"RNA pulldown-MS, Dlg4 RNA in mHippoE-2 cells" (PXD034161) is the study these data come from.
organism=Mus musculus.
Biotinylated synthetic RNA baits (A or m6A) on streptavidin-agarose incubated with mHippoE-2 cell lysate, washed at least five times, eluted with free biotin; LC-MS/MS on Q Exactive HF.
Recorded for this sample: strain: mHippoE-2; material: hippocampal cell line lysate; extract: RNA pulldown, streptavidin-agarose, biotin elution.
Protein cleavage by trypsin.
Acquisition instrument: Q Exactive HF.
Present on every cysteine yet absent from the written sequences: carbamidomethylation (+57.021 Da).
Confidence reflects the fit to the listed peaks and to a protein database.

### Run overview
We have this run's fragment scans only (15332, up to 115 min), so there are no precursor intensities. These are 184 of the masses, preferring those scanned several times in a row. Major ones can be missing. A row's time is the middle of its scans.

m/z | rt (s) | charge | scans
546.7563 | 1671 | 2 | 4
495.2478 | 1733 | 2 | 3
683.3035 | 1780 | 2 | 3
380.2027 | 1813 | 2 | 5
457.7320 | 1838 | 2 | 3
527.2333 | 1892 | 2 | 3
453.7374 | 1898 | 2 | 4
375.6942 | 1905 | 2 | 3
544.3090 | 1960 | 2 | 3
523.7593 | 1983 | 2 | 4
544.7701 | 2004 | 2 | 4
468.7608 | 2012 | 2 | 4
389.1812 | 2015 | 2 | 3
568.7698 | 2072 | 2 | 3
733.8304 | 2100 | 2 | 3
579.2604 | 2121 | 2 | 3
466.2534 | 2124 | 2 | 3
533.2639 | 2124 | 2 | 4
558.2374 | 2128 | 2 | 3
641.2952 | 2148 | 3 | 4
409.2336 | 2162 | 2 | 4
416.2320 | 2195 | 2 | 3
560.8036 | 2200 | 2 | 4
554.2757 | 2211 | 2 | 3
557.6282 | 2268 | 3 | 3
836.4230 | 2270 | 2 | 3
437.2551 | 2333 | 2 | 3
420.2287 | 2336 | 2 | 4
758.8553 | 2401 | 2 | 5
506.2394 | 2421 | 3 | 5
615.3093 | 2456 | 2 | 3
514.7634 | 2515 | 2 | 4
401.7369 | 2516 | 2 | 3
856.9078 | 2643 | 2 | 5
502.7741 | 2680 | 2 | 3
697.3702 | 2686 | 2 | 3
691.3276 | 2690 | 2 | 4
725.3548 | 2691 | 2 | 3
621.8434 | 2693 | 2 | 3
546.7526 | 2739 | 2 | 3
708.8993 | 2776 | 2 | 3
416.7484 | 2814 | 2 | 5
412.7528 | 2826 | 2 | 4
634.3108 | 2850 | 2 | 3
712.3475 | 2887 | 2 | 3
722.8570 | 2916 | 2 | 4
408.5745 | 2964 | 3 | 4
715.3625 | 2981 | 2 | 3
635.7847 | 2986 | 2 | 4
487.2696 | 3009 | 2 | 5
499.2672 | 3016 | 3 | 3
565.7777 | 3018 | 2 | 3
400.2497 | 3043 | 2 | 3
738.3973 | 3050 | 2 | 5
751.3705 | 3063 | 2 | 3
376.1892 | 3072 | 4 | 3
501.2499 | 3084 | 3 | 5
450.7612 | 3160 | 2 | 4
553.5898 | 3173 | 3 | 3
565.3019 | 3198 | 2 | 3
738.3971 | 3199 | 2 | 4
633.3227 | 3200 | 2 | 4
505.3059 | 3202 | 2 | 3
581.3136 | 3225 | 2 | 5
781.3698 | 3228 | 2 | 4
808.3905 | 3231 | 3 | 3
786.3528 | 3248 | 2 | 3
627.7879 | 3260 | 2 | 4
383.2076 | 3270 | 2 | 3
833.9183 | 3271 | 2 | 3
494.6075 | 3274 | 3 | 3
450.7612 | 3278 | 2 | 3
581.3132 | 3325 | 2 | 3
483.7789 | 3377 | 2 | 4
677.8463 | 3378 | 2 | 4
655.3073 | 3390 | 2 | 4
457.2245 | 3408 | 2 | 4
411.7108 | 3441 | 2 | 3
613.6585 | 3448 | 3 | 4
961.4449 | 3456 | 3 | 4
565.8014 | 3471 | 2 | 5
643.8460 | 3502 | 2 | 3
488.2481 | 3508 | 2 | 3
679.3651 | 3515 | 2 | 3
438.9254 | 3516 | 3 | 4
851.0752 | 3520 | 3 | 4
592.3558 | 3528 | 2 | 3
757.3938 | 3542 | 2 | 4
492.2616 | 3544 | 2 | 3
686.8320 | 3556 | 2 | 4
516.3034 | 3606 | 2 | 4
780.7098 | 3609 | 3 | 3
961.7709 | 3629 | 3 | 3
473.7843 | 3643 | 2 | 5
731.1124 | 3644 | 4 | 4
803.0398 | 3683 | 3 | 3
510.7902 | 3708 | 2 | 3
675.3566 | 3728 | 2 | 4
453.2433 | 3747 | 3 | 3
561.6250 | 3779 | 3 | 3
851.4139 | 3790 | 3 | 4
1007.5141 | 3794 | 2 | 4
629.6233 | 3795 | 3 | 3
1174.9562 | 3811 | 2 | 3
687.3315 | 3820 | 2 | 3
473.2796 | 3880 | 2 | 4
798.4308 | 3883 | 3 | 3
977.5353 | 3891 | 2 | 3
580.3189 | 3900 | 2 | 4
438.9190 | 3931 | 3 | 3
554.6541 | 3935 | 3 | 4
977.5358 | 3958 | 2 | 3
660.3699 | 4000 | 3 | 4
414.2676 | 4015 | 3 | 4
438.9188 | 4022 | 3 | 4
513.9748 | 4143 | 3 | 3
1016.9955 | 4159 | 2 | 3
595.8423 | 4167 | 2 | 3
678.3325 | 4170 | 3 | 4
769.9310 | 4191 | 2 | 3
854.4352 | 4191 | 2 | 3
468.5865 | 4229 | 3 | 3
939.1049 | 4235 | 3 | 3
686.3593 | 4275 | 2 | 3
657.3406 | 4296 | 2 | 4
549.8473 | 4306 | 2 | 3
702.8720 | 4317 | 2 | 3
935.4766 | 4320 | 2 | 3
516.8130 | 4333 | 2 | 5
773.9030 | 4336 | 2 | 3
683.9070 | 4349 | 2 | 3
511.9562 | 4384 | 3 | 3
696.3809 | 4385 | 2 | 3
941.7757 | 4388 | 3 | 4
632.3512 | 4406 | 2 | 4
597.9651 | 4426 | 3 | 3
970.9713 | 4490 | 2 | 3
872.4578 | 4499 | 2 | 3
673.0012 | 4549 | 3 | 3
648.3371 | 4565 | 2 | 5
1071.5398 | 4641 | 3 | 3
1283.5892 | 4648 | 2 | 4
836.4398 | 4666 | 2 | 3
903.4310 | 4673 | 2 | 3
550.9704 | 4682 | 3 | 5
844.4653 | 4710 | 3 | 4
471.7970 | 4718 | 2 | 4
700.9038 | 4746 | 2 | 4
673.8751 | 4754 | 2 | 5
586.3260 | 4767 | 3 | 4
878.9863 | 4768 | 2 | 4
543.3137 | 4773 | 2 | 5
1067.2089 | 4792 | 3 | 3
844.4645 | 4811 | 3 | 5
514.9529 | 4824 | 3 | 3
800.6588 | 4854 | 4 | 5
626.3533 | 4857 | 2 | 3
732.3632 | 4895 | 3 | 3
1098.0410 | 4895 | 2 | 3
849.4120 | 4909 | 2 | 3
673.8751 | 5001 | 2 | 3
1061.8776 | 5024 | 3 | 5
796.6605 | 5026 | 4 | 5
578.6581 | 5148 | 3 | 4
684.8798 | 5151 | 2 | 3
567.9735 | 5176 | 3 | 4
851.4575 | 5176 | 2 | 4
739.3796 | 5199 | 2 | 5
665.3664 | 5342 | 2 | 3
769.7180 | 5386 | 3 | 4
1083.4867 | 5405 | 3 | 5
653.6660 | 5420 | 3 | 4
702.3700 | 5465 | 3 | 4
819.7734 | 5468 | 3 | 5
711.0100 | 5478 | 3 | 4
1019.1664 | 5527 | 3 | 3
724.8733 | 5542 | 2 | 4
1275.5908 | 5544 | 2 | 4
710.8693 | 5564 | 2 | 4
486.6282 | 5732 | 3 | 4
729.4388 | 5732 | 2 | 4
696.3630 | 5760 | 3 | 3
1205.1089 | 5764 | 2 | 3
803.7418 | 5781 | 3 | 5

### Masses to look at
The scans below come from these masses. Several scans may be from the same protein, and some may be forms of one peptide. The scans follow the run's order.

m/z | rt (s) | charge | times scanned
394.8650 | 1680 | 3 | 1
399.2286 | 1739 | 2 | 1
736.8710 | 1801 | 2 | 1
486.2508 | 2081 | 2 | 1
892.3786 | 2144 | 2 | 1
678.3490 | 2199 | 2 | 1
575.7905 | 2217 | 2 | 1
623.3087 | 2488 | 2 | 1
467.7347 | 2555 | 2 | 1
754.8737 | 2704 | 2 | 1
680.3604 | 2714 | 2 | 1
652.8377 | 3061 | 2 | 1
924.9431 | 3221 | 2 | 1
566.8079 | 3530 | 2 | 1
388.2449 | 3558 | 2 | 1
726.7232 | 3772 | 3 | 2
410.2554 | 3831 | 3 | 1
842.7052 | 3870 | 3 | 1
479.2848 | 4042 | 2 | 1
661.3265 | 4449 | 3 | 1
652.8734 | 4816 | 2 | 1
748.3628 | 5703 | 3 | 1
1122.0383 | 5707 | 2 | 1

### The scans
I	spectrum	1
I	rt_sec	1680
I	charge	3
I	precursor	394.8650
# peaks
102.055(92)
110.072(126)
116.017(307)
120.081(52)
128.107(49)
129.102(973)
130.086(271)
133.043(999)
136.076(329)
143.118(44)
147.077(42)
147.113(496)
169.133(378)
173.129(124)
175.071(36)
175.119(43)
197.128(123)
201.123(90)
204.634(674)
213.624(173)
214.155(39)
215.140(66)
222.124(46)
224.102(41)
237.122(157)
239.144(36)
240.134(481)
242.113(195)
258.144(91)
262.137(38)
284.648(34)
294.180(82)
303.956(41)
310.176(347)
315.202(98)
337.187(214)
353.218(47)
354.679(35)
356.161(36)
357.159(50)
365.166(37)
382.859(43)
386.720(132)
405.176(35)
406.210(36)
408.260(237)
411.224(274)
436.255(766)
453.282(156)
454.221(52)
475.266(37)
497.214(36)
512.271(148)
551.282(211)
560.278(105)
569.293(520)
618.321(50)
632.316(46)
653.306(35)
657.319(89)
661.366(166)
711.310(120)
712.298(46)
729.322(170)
Interpretation: EKPVCGTTYK
Estimated confidence: confident
Competing matches: none found
Matched peaks: y1 = 147.113 | y2 = 310.176 | y3 = 411.224 | y4 = 512.271 | y5 = 569.293 | y6 = 729.322 | y6(2+) = 365.166 | b2 = 258.144 | y1-H2O = 129.102 | y1-NH3 = 130.086 | y2-NH3(2+) = 147.077 | y5-H2O = 551.282 | y6-H2O = 711.310 | y6-NH3 = 712.298 | y6-H2O(2+) = 356.161 | y8-H2O(2+) = 454.221 | b2-H2O = 240.134 | b3-H2O = 337.187 | b4-H2O = 436.255 | b6-H2O = 653.306 | a1 = 102.055 | PV-CO internal = 169.133 | PV internal = 197.128 | PVC internal = 357.159 | imm. C(cam) = 133.043 | imm. Y = 136.076

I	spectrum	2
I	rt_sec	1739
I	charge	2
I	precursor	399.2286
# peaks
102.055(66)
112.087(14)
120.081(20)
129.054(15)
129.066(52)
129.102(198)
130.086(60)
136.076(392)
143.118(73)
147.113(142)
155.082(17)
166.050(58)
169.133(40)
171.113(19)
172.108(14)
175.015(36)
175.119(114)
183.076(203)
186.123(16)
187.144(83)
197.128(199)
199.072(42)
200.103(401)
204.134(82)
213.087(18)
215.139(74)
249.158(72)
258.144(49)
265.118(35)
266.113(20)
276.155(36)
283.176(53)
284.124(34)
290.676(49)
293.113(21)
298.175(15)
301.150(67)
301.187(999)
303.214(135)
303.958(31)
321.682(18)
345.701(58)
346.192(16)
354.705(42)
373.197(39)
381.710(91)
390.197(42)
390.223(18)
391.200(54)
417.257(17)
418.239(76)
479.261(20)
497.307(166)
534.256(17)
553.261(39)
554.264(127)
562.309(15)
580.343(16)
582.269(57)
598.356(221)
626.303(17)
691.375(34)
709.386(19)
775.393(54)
Interpretation: AQTPVPGK
Estimated confidence: confident
Competing matches: none found
Matched peaks: y1 = 147.113 | y2 = 204.134 | y3 = 301.187 | y5 = 497.307 | y5(2+) = 249.158 | y6 = 598.356 | b2 = 200.103 | b3 = 301.150 | y1-H2O = 129.102 | y1-NH3 = 130.086 | y2-H2O = 186.123 | y3-H2O = 283.176 | y6-H2O = 580.343 | y6-H2O(2+) = 290.676 | y7-NH3 = 709.386 | y7-H2O(2+) = 354.705 | b2-NH3 = 183.076 | b3-NH3 = 284.124 | b5-H2O = 479.261 | a2 = 172.108 | prec-H2O(2+) = 390.223 | PG internal = 155.082 | PV-CO internal = 169.133 | PV internal = 197.128 | TPV internal = 298.175

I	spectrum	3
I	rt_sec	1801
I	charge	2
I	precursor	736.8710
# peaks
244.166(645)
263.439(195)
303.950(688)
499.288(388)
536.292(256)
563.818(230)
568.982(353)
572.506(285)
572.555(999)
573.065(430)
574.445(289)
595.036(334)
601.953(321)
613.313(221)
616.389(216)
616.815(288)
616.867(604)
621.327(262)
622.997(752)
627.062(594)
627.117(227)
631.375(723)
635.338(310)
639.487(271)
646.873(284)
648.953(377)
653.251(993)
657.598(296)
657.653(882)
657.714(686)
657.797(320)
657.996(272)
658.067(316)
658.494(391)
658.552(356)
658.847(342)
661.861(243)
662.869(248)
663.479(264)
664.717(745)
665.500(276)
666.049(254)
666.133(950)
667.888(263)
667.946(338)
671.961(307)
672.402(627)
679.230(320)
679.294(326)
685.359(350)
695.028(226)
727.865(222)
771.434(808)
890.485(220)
Interpretation: GSSDGGLQSGKPSAPK
Estimated confidence: fairly confident
Competing matches: none found
Matched peaks: y2 = 244.166 | y5 = 499.288 | y8 = 771.434 | y12(2+) = 563.818 | y13(2+) = 621.327 | prec-H2O(2+) = 727.865

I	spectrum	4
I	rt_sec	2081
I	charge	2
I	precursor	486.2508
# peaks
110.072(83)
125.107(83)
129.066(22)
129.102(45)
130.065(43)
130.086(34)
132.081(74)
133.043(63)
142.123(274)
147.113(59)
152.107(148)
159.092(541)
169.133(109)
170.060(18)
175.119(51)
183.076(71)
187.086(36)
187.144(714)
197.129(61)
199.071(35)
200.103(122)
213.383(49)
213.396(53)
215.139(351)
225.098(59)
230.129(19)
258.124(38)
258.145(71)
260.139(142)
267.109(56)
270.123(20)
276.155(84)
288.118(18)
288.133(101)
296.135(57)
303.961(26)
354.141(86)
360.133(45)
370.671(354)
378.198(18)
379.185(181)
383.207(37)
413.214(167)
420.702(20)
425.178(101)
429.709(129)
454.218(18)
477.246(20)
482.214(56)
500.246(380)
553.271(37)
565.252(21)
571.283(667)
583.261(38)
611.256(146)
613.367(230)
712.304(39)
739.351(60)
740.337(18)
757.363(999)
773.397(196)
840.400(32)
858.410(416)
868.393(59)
Interpretation: no reliable match

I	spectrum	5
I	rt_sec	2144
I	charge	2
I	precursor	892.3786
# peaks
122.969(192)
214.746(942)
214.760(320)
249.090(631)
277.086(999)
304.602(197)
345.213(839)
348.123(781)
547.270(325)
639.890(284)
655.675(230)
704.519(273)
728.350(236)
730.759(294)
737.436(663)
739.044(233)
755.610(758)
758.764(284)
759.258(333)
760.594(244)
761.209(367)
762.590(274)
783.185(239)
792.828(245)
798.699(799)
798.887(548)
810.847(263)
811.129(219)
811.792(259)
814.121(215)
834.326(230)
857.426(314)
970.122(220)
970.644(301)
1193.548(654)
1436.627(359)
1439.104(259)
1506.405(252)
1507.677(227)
Interpretation: M(+15.99)EANETSDETISDPTK
Estimated confidence: fairly confident
Competing matches: none found
Matched peaks: y3 = 345.213 | y5 = 547.270 | y11 = 1193.548 | y13 = 1436.627 | y14 = 1507.677 | b2 = 277.086 | b3 = 348.123 | a2 = 249.090

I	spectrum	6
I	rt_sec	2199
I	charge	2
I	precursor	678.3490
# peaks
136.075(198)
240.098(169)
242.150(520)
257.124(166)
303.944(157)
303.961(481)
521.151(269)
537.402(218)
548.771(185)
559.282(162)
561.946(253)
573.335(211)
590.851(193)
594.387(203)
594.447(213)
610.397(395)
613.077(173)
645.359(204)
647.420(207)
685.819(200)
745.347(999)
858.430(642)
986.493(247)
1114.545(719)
Interpretation: IQQQLGEEASPR
Estimated confidence: fairly confident
Competing matches: none found
Matched peaks: y5 = 559.282 | y7 = 745.347 | y8 = 858.430 | y9 = 986.493 | y10 = 1114.545 | b2 = 242.150 | y10-H2O(2+) = 548.771 | QQ internal = 257.124

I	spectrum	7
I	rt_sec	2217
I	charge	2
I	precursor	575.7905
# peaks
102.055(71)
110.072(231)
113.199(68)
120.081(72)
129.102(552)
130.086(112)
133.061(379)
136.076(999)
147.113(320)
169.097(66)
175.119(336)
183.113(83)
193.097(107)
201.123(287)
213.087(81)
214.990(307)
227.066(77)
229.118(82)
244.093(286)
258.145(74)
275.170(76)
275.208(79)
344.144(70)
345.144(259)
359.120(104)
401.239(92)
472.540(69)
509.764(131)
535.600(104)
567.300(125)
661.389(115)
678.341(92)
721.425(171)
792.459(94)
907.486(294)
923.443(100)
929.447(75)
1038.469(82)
Interpretation: DQDAFEAVKK
Estimated confidence: confident
Competing matches: none found
Matched peaks: y1 = 147.113 | y2 = 275.208 | y6 = 721.425 | y7 = 792.459 | y8 = 907.486 | b2 = 244.093 | b3 = 359.120 | y1-H2O = 129.102 | y1-NH3 = 130.086 | y9-NH3(2+) = 509.764 | b2-NH3 = 227.066 | imm. E = 102.055 | imm. F = 120.081

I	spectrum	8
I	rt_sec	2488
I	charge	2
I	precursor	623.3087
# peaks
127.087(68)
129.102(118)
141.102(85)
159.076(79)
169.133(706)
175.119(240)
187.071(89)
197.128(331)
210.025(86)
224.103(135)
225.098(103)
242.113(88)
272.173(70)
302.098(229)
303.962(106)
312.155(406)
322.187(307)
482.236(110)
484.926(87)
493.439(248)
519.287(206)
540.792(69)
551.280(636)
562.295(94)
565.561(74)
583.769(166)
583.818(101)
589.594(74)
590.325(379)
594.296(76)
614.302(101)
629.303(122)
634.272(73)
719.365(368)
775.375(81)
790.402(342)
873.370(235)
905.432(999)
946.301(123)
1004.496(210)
Interpretation: GSPVDAEASGLSR
Estimated confidence: confident
Competing matches: none found
Matched peaks: y1 = 175.119 | y5 = 519.287 | y6 = 590.325 | y7 = 719.365 | y8 = 790.402 | y9 = 905.432 | y10 = 1004.496 | y11(2+) = 551.280 | b3 = 242.113 | b3-H2O = 224.103 | prec-H2O(2+) = 614.302 | AS internal = 159.076 | PV-CO internal = 169.133 | DA internal = 187.071 | PV internal = 197.128 | PVD internal = 312.155

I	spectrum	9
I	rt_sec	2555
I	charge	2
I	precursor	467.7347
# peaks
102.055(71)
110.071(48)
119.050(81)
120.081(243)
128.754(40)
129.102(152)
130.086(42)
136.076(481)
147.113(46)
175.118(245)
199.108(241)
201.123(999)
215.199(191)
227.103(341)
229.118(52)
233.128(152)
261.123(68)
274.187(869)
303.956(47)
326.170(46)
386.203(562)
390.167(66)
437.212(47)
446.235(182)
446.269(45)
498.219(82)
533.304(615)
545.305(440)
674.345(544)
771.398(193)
Interpretation: YPEVGDVR
Estimated confidence: confident
Competing matches: none found
Matched peaks: y1 = 175.118 | y2 = 274.187 | y4 = 446.235 | y5 = 545.305 | y6 = 674.345 | y7 = 771.398 | y7(2+) = 386.203 | b2 = 261.123 | b3 = 390.167 | a2 = 233.128 | PE-CO internal = 199.108 | EV-CO internal = 201.123 | PE internal = 227.103 | EV internal = 229.118 | PEV internal = 326.170 | PEVGD internal = 498.219 | imm. E = 102.055 | imm. Y = 136.076

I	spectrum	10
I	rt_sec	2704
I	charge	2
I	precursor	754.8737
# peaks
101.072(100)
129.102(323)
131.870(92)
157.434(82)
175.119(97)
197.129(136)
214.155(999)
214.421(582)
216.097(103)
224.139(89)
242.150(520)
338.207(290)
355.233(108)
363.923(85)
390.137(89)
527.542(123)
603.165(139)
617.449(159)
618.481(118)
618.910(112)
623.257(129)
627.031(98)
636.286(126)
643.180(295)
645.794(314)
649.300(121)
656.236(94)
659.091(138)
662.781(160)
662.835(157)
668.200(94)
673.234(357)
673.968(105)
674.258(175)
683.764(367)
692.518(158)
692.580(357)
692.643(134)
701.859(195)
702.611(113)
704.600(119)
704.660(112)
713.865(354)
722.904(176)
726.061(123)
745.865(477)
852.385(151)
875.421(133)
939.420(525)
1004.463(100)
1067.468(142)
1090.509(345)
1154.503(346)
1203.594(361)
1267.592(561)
Interpretation: QILSQSTDSLNM(+15.99)R
Estimated confidence: confident
Competing matches: none found
Matched peaks: y1 = 175.119 | y7 = 852.385 | y8 = 939.420 | y9 = 1067.468 | y10 = 1154.503 | y11 = 1267.592 | b2 = 242.150 | b3 = 355.233 | y8-CH4SO = 875.421 | y10-CH4SO = 1090.509 | y11-CH4SO = 1203.594 | b2-H2O = 224.139 | b3-NH3 = 338.207 | a1 = 101.072 | a2 = 214.155 | prec-H2O(2+) = 745.865

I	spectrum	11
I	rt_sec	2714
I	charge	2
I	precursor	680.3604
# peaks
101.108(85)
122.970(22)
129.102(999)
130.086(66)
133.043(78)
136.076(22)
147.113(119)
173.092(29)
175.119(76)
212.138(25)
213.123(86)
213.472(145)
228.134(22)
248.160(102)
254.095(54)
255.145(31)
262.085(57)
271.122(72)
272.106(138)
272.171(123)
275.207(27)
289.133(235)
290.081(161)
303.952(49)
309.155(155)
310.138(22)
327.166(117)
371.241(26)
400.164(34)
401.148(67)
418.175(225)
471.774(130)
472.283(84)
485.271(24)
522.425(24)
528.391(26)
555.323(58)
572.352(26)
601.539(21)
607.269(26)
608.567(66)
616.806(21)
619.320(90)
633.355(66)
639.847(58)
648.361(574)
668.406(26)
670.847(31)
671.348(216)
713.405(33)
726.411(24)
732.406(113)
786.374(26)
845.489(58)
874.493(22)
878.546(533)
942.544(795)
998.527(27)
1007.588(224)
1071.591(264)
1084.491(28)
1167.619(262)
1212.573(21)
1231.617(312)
Interpretation: KCEPIIM(+15.99)TVPR
Estimated confidence: confident
Competing matches: none found
Matched peaks: y1 = 175.119 | y2 = 272.171 | y3 = 371.241 | y4 = 472.283 | y5 = 619.320 | y6 = 732.406 | y7 = 845.489 | y8 = 942.544 | y8(2+) = 471.774 | y9 = 1071.591 | y10 = 1231.617 | b2 = 289.133 | b3 = 418.175 | y2-NH3 = 255.145 | y5-CH4SO = 555.323 | y6-CH4SO = 668.406 | y8-CH4SO = 878.546 | y9-CH4SO = 1007.588 | y10-CH4SO = 1167.619 | b2-H2O = 271.122 | b2-NH3 = 272.106 | b3-H2O = 400.164 | b3-NH3 = 401.148 | a1 = 101.108 | prec-CH4SO(2+) = 648.361 | prec-H2O(2+) = 671.348 | CE-CO internal = 262.085 | CE internal = 290.081 | imm. C(cam) = 133.043

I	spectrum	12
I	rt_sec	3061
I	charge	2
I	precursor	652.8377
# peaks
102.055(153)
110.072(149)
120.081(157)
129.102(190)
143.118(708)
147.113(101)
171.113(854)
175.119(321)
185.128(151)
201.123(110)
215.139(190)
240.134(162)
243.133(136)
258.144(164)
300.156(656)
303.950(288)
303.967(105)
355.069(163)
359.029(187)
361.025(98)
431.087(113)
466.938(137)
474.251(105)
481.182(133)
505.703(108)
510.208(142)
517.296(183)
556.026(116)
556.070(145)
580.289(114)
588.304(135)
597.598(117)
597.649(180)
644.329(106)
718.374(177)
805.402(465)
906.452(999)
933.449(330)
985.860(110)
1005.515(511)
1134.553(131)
Interpretation: GLEVTSTEVVDR
Estimated confidence: confident
Competing matches: none found
Matched peaks: y1 = 175.119 | y6 = 718.374 | y7 = 805.402 | y8 = 906.452 | y9 = 1005.515 | y10 = 1134.553 | b2 = 171.113 | b3 = 300.156 | a2 = 143.118 | prec-NH3(2+) = 644.329 | VT internal = 201.123 | LE-CO internal = 215.139 | LE internal = 243.133 | imm. E = 102.055

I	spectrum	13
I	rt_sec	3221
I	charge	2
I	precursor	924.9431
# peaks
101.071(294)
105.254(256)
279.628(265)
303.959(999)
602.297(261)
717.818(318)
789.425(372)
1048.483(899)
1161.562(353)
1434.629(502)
Interpretation: TSQEELLAEM(+15.99)VQGQNR
Estimated confidence: tentative
Competing matches: none found
Matched peaks: y5 = 602.297 | y9 = 1048.483 | y10 = 1161.562 | imm. Q = 101.071

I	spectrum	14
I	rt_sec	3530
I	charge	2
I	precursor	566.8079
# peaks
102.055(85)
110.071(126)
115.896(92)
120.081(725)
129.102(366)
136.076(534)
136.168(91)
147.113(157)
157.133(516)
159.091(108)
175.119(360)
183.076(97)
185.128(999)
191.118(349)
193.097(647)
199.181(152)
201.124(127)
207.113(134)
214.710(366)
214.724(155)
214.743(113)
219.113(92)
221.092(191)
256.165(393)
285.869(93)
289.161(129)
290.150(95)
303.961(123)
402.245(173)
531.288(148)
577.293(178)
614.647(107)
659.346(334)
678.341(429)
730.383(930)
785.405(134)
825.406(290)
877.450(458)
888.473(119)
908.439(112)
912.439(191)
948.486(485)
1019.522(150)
Interpretation: LAAFAQELGGR
Estimated confidence: confident
Competing matches: none found
Matched peaks: y1 = 175.119 | y3 = 289.161 | y4 = 402.245 | y5 = 531.288 | y6 = 659.346 | y7 = 730.383 | y8 = 877.450 | y9 = 948.486 | y10 = 1019.522 | b2 = 185.128 | b3 = 256.165 | a2 = 157.133 | AF-CO internal = 191.118 | AF internal = 219.113 | AAF internal = 290.150 | imm. E = 102.055 | imm. F = 120.081

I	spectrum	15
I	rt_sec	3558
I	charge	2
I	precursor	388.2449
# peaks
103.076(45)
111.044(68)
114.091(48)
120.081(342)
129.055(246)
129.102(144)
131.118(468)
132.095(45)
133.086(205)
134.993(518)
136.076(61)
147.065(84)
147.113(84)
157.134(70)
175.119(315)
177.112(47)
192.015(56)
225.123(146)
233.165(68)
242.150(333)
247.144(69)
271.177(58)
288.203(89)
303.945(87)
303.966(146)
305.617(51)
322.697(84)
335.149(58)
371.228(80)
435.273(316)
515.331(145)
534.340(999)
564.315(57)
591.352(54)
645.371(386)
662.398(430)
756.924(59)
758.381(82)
Interpretation: LGGLFLR
Estimated confidence: tentative
Competing matches: GLAVFLR, doubtful
The evidence is split between these peptides.
Matched peaks, taking the likeliest candidate: y1 = 175.119 | y2 = 288.203 | y3 = 435.273 | y6 = 662.398 | y2-NH3 = 271.177 | y6-NH3 = 645.371 | imm. F = 120.081

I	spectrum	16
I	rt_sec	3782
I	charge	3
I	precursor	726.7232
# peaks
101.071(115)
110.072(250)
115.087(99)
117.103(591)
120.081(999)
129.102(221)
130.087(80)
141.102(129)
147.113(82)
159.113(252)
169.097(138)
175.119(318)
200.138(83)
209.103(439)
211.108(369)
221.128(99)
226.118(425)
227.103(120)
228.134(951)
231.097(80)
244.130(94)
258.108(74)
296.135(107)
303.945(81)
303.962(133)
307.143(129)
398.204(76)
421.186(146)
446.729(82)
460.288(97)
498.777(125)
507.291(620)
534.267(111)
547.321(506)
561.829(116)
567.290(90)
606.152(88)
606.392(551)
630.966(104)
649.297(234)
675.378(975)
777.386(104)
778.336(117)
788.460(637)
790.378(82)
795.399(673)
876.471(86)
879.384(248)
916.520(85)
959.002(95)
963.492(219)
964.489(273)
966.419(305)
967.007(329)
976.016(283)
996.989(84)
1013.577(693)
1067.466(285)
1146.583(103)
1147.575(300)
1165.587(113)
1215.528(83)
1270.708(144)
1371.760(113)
Interpretation: unknown
Several fragments fit a peptide of similar m/z: AHSLGTLDPAFTSTEDLNCK (3+, m/z 726.34): y1 = 147.113 | b2 = 209.103 | b3 = 296.135 | y2 = 307.143 | y3 = 421.186 | y4 = 534.267 | b6 = 567.290 | y5 = 649.297 | y6 = 778.336 | b8 = 795.399 | y7 = 879.384 | b10 = 963.492 | y8 = 966.419 | y9 = 1067.466

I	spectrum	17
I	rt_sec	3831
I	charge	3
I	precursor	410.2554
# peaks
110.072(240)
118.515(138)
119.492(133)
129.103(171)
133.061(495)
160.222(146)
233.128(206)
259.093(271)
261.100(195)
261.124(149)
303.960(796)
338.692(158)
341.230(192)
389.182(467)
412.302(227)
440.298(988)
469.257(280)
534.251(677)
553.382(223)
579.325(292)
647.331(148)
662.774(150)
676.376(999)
Interpretation: RLAVLPYQLR
Estimated confidence: fairly confident
Competing matches: none found
Matched peaks: y4 = 579.325 | y5 = 676.376 | y5(2+) = 338.692 | b3 = 341.230 | b4 = 440.298 | b5 = 553.382 | a4 = 412.302 | PYQ internal = 389.182

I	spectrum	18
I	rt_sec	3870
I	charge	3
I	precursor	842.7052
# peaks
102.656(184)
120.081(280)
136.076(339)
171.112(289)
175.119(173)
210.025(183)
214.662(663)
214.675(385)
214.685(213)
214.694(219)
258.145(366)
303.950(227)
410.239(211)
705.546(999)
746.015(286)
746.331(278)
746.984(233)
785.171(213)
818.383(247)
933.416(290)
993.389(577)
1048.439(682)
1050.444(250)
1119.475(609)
Interpretation: IGSLGLGTGEDEDYADDFNSASHR
Estimated confidence: fairly confident
Competing matches: none found
Matched peaks: y1 = 175.119 | y7 = 818.383 | y8 = 933.416 | y9 = 1048.439 | y10 = 1119.475 | y18(2+) = 993.389 | b2 = 171.112 | b3 = 258.145 | b5-H2O = 410.239 | imm. F = 120.081 | imm. Y = 136.076

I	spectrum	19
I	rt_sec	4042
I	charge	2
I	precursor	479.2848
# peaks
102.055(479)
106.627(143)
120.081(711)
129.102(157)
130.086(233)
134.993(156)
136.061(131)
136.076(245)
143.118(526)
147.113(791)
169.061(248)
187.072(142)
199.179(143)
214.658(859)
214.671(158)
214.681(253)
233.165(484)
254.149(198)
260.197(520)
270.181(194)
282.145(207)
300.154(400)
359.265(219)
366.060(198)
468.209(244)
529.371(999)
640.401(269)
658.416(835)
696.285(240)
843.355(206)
Interpretation: EGLEGLVLK
Estimated confidence: confident
Competing matches: none found
Matched peaks: y1 = 147.113 | y2 = 260.197 | y3 = 359.265 | y5 = 529.371 | y6 = 658.416 | b2 = 187.072 | b3 = 300.154 | y1-H2O = 129.102 | y1-NH3 = 130.086 | y6-H2O = 640.401 | b2-H2O = 169.061 | b3-H2O = 282.145 | b5-H2O = 468.209 | a1 = 102.055 | GLV internal = 270.181

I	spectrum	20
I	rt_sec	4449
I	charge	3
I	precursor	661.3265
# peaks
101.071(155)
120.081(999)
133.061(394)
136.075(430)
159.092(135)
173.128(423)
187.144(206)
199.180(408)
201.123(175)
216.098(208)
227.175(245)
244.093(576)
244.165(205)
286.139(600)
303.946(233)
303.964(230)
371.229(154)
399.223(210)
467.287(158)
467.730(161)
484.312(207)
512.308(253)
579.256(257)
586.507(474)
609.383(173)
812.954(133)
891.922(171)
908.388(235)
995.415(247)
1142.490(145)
Interpretation: LGDLLISQFSGSNAEQM(+15.99)R
Estimated confidence: fairly confident
Competing matches: none found
Matched peaks: y4 = 579.256 | y8 = 908.388 | y9 = 995.415 | y10 = 1142.490 | b3 = 286.139 | b4 = 399.223 | b5 = 512.308 | a4 = 371.229 | a5 = 484.312 | imm. Q = 101.071 | imm. F = 120.081

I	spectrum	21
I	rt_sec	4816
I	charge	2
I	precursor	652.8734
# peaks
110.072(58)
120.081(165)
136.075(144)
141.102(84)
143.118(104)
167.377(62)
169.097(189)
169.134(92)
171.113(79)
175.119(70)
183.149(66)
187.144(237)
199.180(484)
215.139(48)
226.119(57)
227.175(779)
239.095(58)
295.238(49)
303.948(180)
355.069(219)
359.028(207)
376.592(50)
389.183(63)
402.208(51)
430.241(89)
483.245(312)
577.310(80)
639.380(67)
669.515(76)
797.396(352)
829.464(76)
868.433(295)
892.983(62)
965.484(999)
Interpretation: LLLPAGYFPTGR
Estimated confidence: confident
Competing matches: none found
Matched peaks: y1 = 175.119 | y4 = 430.241 | y5 = 577.310 | y7 = 797.396 | y8 = 868.433 | y9 = 965.484 | y9(2+) = 483.245 | b2 = 227.175 | a2 = 199.180 | PA-CO internal = 141.102 | PA internal = 169.097 | PAG internal = 226.119 | PAGY internal = 389.183 | imm. F = 120.081 | imm. Y = 136.075

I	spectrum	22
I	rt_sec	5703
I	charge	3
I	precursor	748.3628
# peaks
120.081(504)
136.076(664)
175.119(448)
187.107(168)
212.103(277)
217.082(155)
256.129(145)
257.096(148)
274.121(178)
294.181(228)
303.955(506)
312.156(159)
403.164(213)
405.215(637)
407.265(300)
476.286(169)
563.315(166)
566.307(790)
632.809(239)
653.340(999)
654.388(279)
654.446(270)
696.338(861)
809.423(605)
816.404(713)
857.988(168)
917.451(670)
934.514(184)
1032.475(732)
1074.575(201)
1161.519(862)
Interpretation: LCEPPVLSSVEDTYSPFFR
Estimated confidence: confident
Competing matches: none found
Matched peaks: y1 = 175.119 | y4 = 566.307 | y5 = 653.340 | y6 = 816.404 | y7 = 917.451 | y8 = 1032.475 | y9 = 1161.519 | b2 = 274.121 | b3 = 403.164 | b6 = 696.338 | b7 = 809.423 | SV internal = 187.107 | DT internal = 217.082 | PPV internal = 294.181 | PPVL internal = 407.265 | imm. F = 120.081 | imm. Y = 136.076

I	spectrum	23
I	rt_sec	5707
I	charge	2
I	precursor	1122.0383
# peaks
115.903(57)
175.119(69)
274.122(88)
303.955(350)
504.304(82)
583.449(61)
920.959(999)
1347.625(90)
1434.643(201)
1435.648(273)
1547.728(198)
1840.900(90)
Interpretation: LCEPPVLSSVEDTYSPFFR
Estimated confidence: fairly confident
Competing matches: none found
Matched peaks: y1 = 175.119 | y11 = 1347.625 | y12 = 1434.643 | y13 = 1547.728 | y16 = 1840.900 | y16(2+) = 920.959 | b2 = 274.122 | y12 M+1 = 1435.648

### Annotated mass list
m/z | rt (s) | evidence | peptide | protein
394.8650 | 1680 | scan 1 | EKPVCGTTYK | Caprin1
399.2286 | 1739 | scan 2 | AQTPVPGK | Arhgef2
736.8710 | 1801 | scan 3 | GSSDGGLQSGKPSAPK | Pelp1
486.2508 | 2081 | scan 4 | unknown | -
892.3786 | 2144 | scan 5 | M(+15.99)EANETSDETISDPTK | Zc3h11a
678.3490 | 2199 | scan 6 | IQQQLGEEASPR | Arhgef40
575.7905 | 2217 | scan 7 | DQDAFEAVKK | Smc2
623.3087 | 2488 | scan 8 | GSPVDAEASGLSR | Arhgef40
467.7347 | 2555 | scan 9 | YPEVGDVR | Tmem43
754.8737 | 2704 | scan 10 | QILSQSTDSLNM(+15.99)R | Arhgef2
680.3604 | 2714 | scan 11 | KCEPIIM(+15.99)TVPR | Coro1c (or a close relative)
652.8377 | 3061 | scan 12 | GLEVTSTEVVDR | Arhgef40
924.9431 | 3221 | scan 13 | TSQEELLAEM(+15.99)VQGQNR (uncertain) | Zc3h14, if the peptide is right
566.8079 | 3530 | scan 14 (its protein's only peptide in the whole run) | LAAFAQELGGR | Vps51 (rests on one peptide)
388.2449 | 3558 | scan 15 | LGGLFLR (only a guess) | -
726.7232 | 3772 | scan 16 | unknown | -
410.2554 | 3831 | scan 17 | RLAVLPYQLR | Nob1
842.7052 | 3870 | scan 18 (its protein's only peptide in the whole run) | IGSLGLGTGEDEDYADDFNSASHR | Cep43 (rests on one peptide)
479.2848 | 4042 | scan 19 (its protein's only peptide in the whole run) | EGLEGLVLK | Lig3 (rests on one peptide)
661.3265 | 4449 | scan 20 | LGDLLISQFSGSNAEQM(+15.99)R | Arhgef2
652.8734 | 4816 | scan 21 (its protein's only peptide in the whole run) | LLLPAGYFPTGR | Inava (rests on one peptide)
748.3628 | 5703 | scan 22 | LCEPPVLSSVEDTYSPFFR | Zc3h14
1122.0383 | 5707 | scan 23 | LCEPPVLSSVEDTYSPFFR | Zc3h14

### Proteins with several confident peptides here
- Scans 2, 10 and 20: 3 peptides of Rho guanine nucleotide exchange factor 2 (Arhgef2, Q60875). These scans cover residues 169-181, 319-336 and 454-461 of its 985 residues.
- Scans 6, 8 and 12: 3 peptides of Rho guanine nucleotide exchange factor 40 (Arhgef40, Q3UPH7). These scans cover residues 254-266, 950-961 and 1037-1048 of its 1517 residues.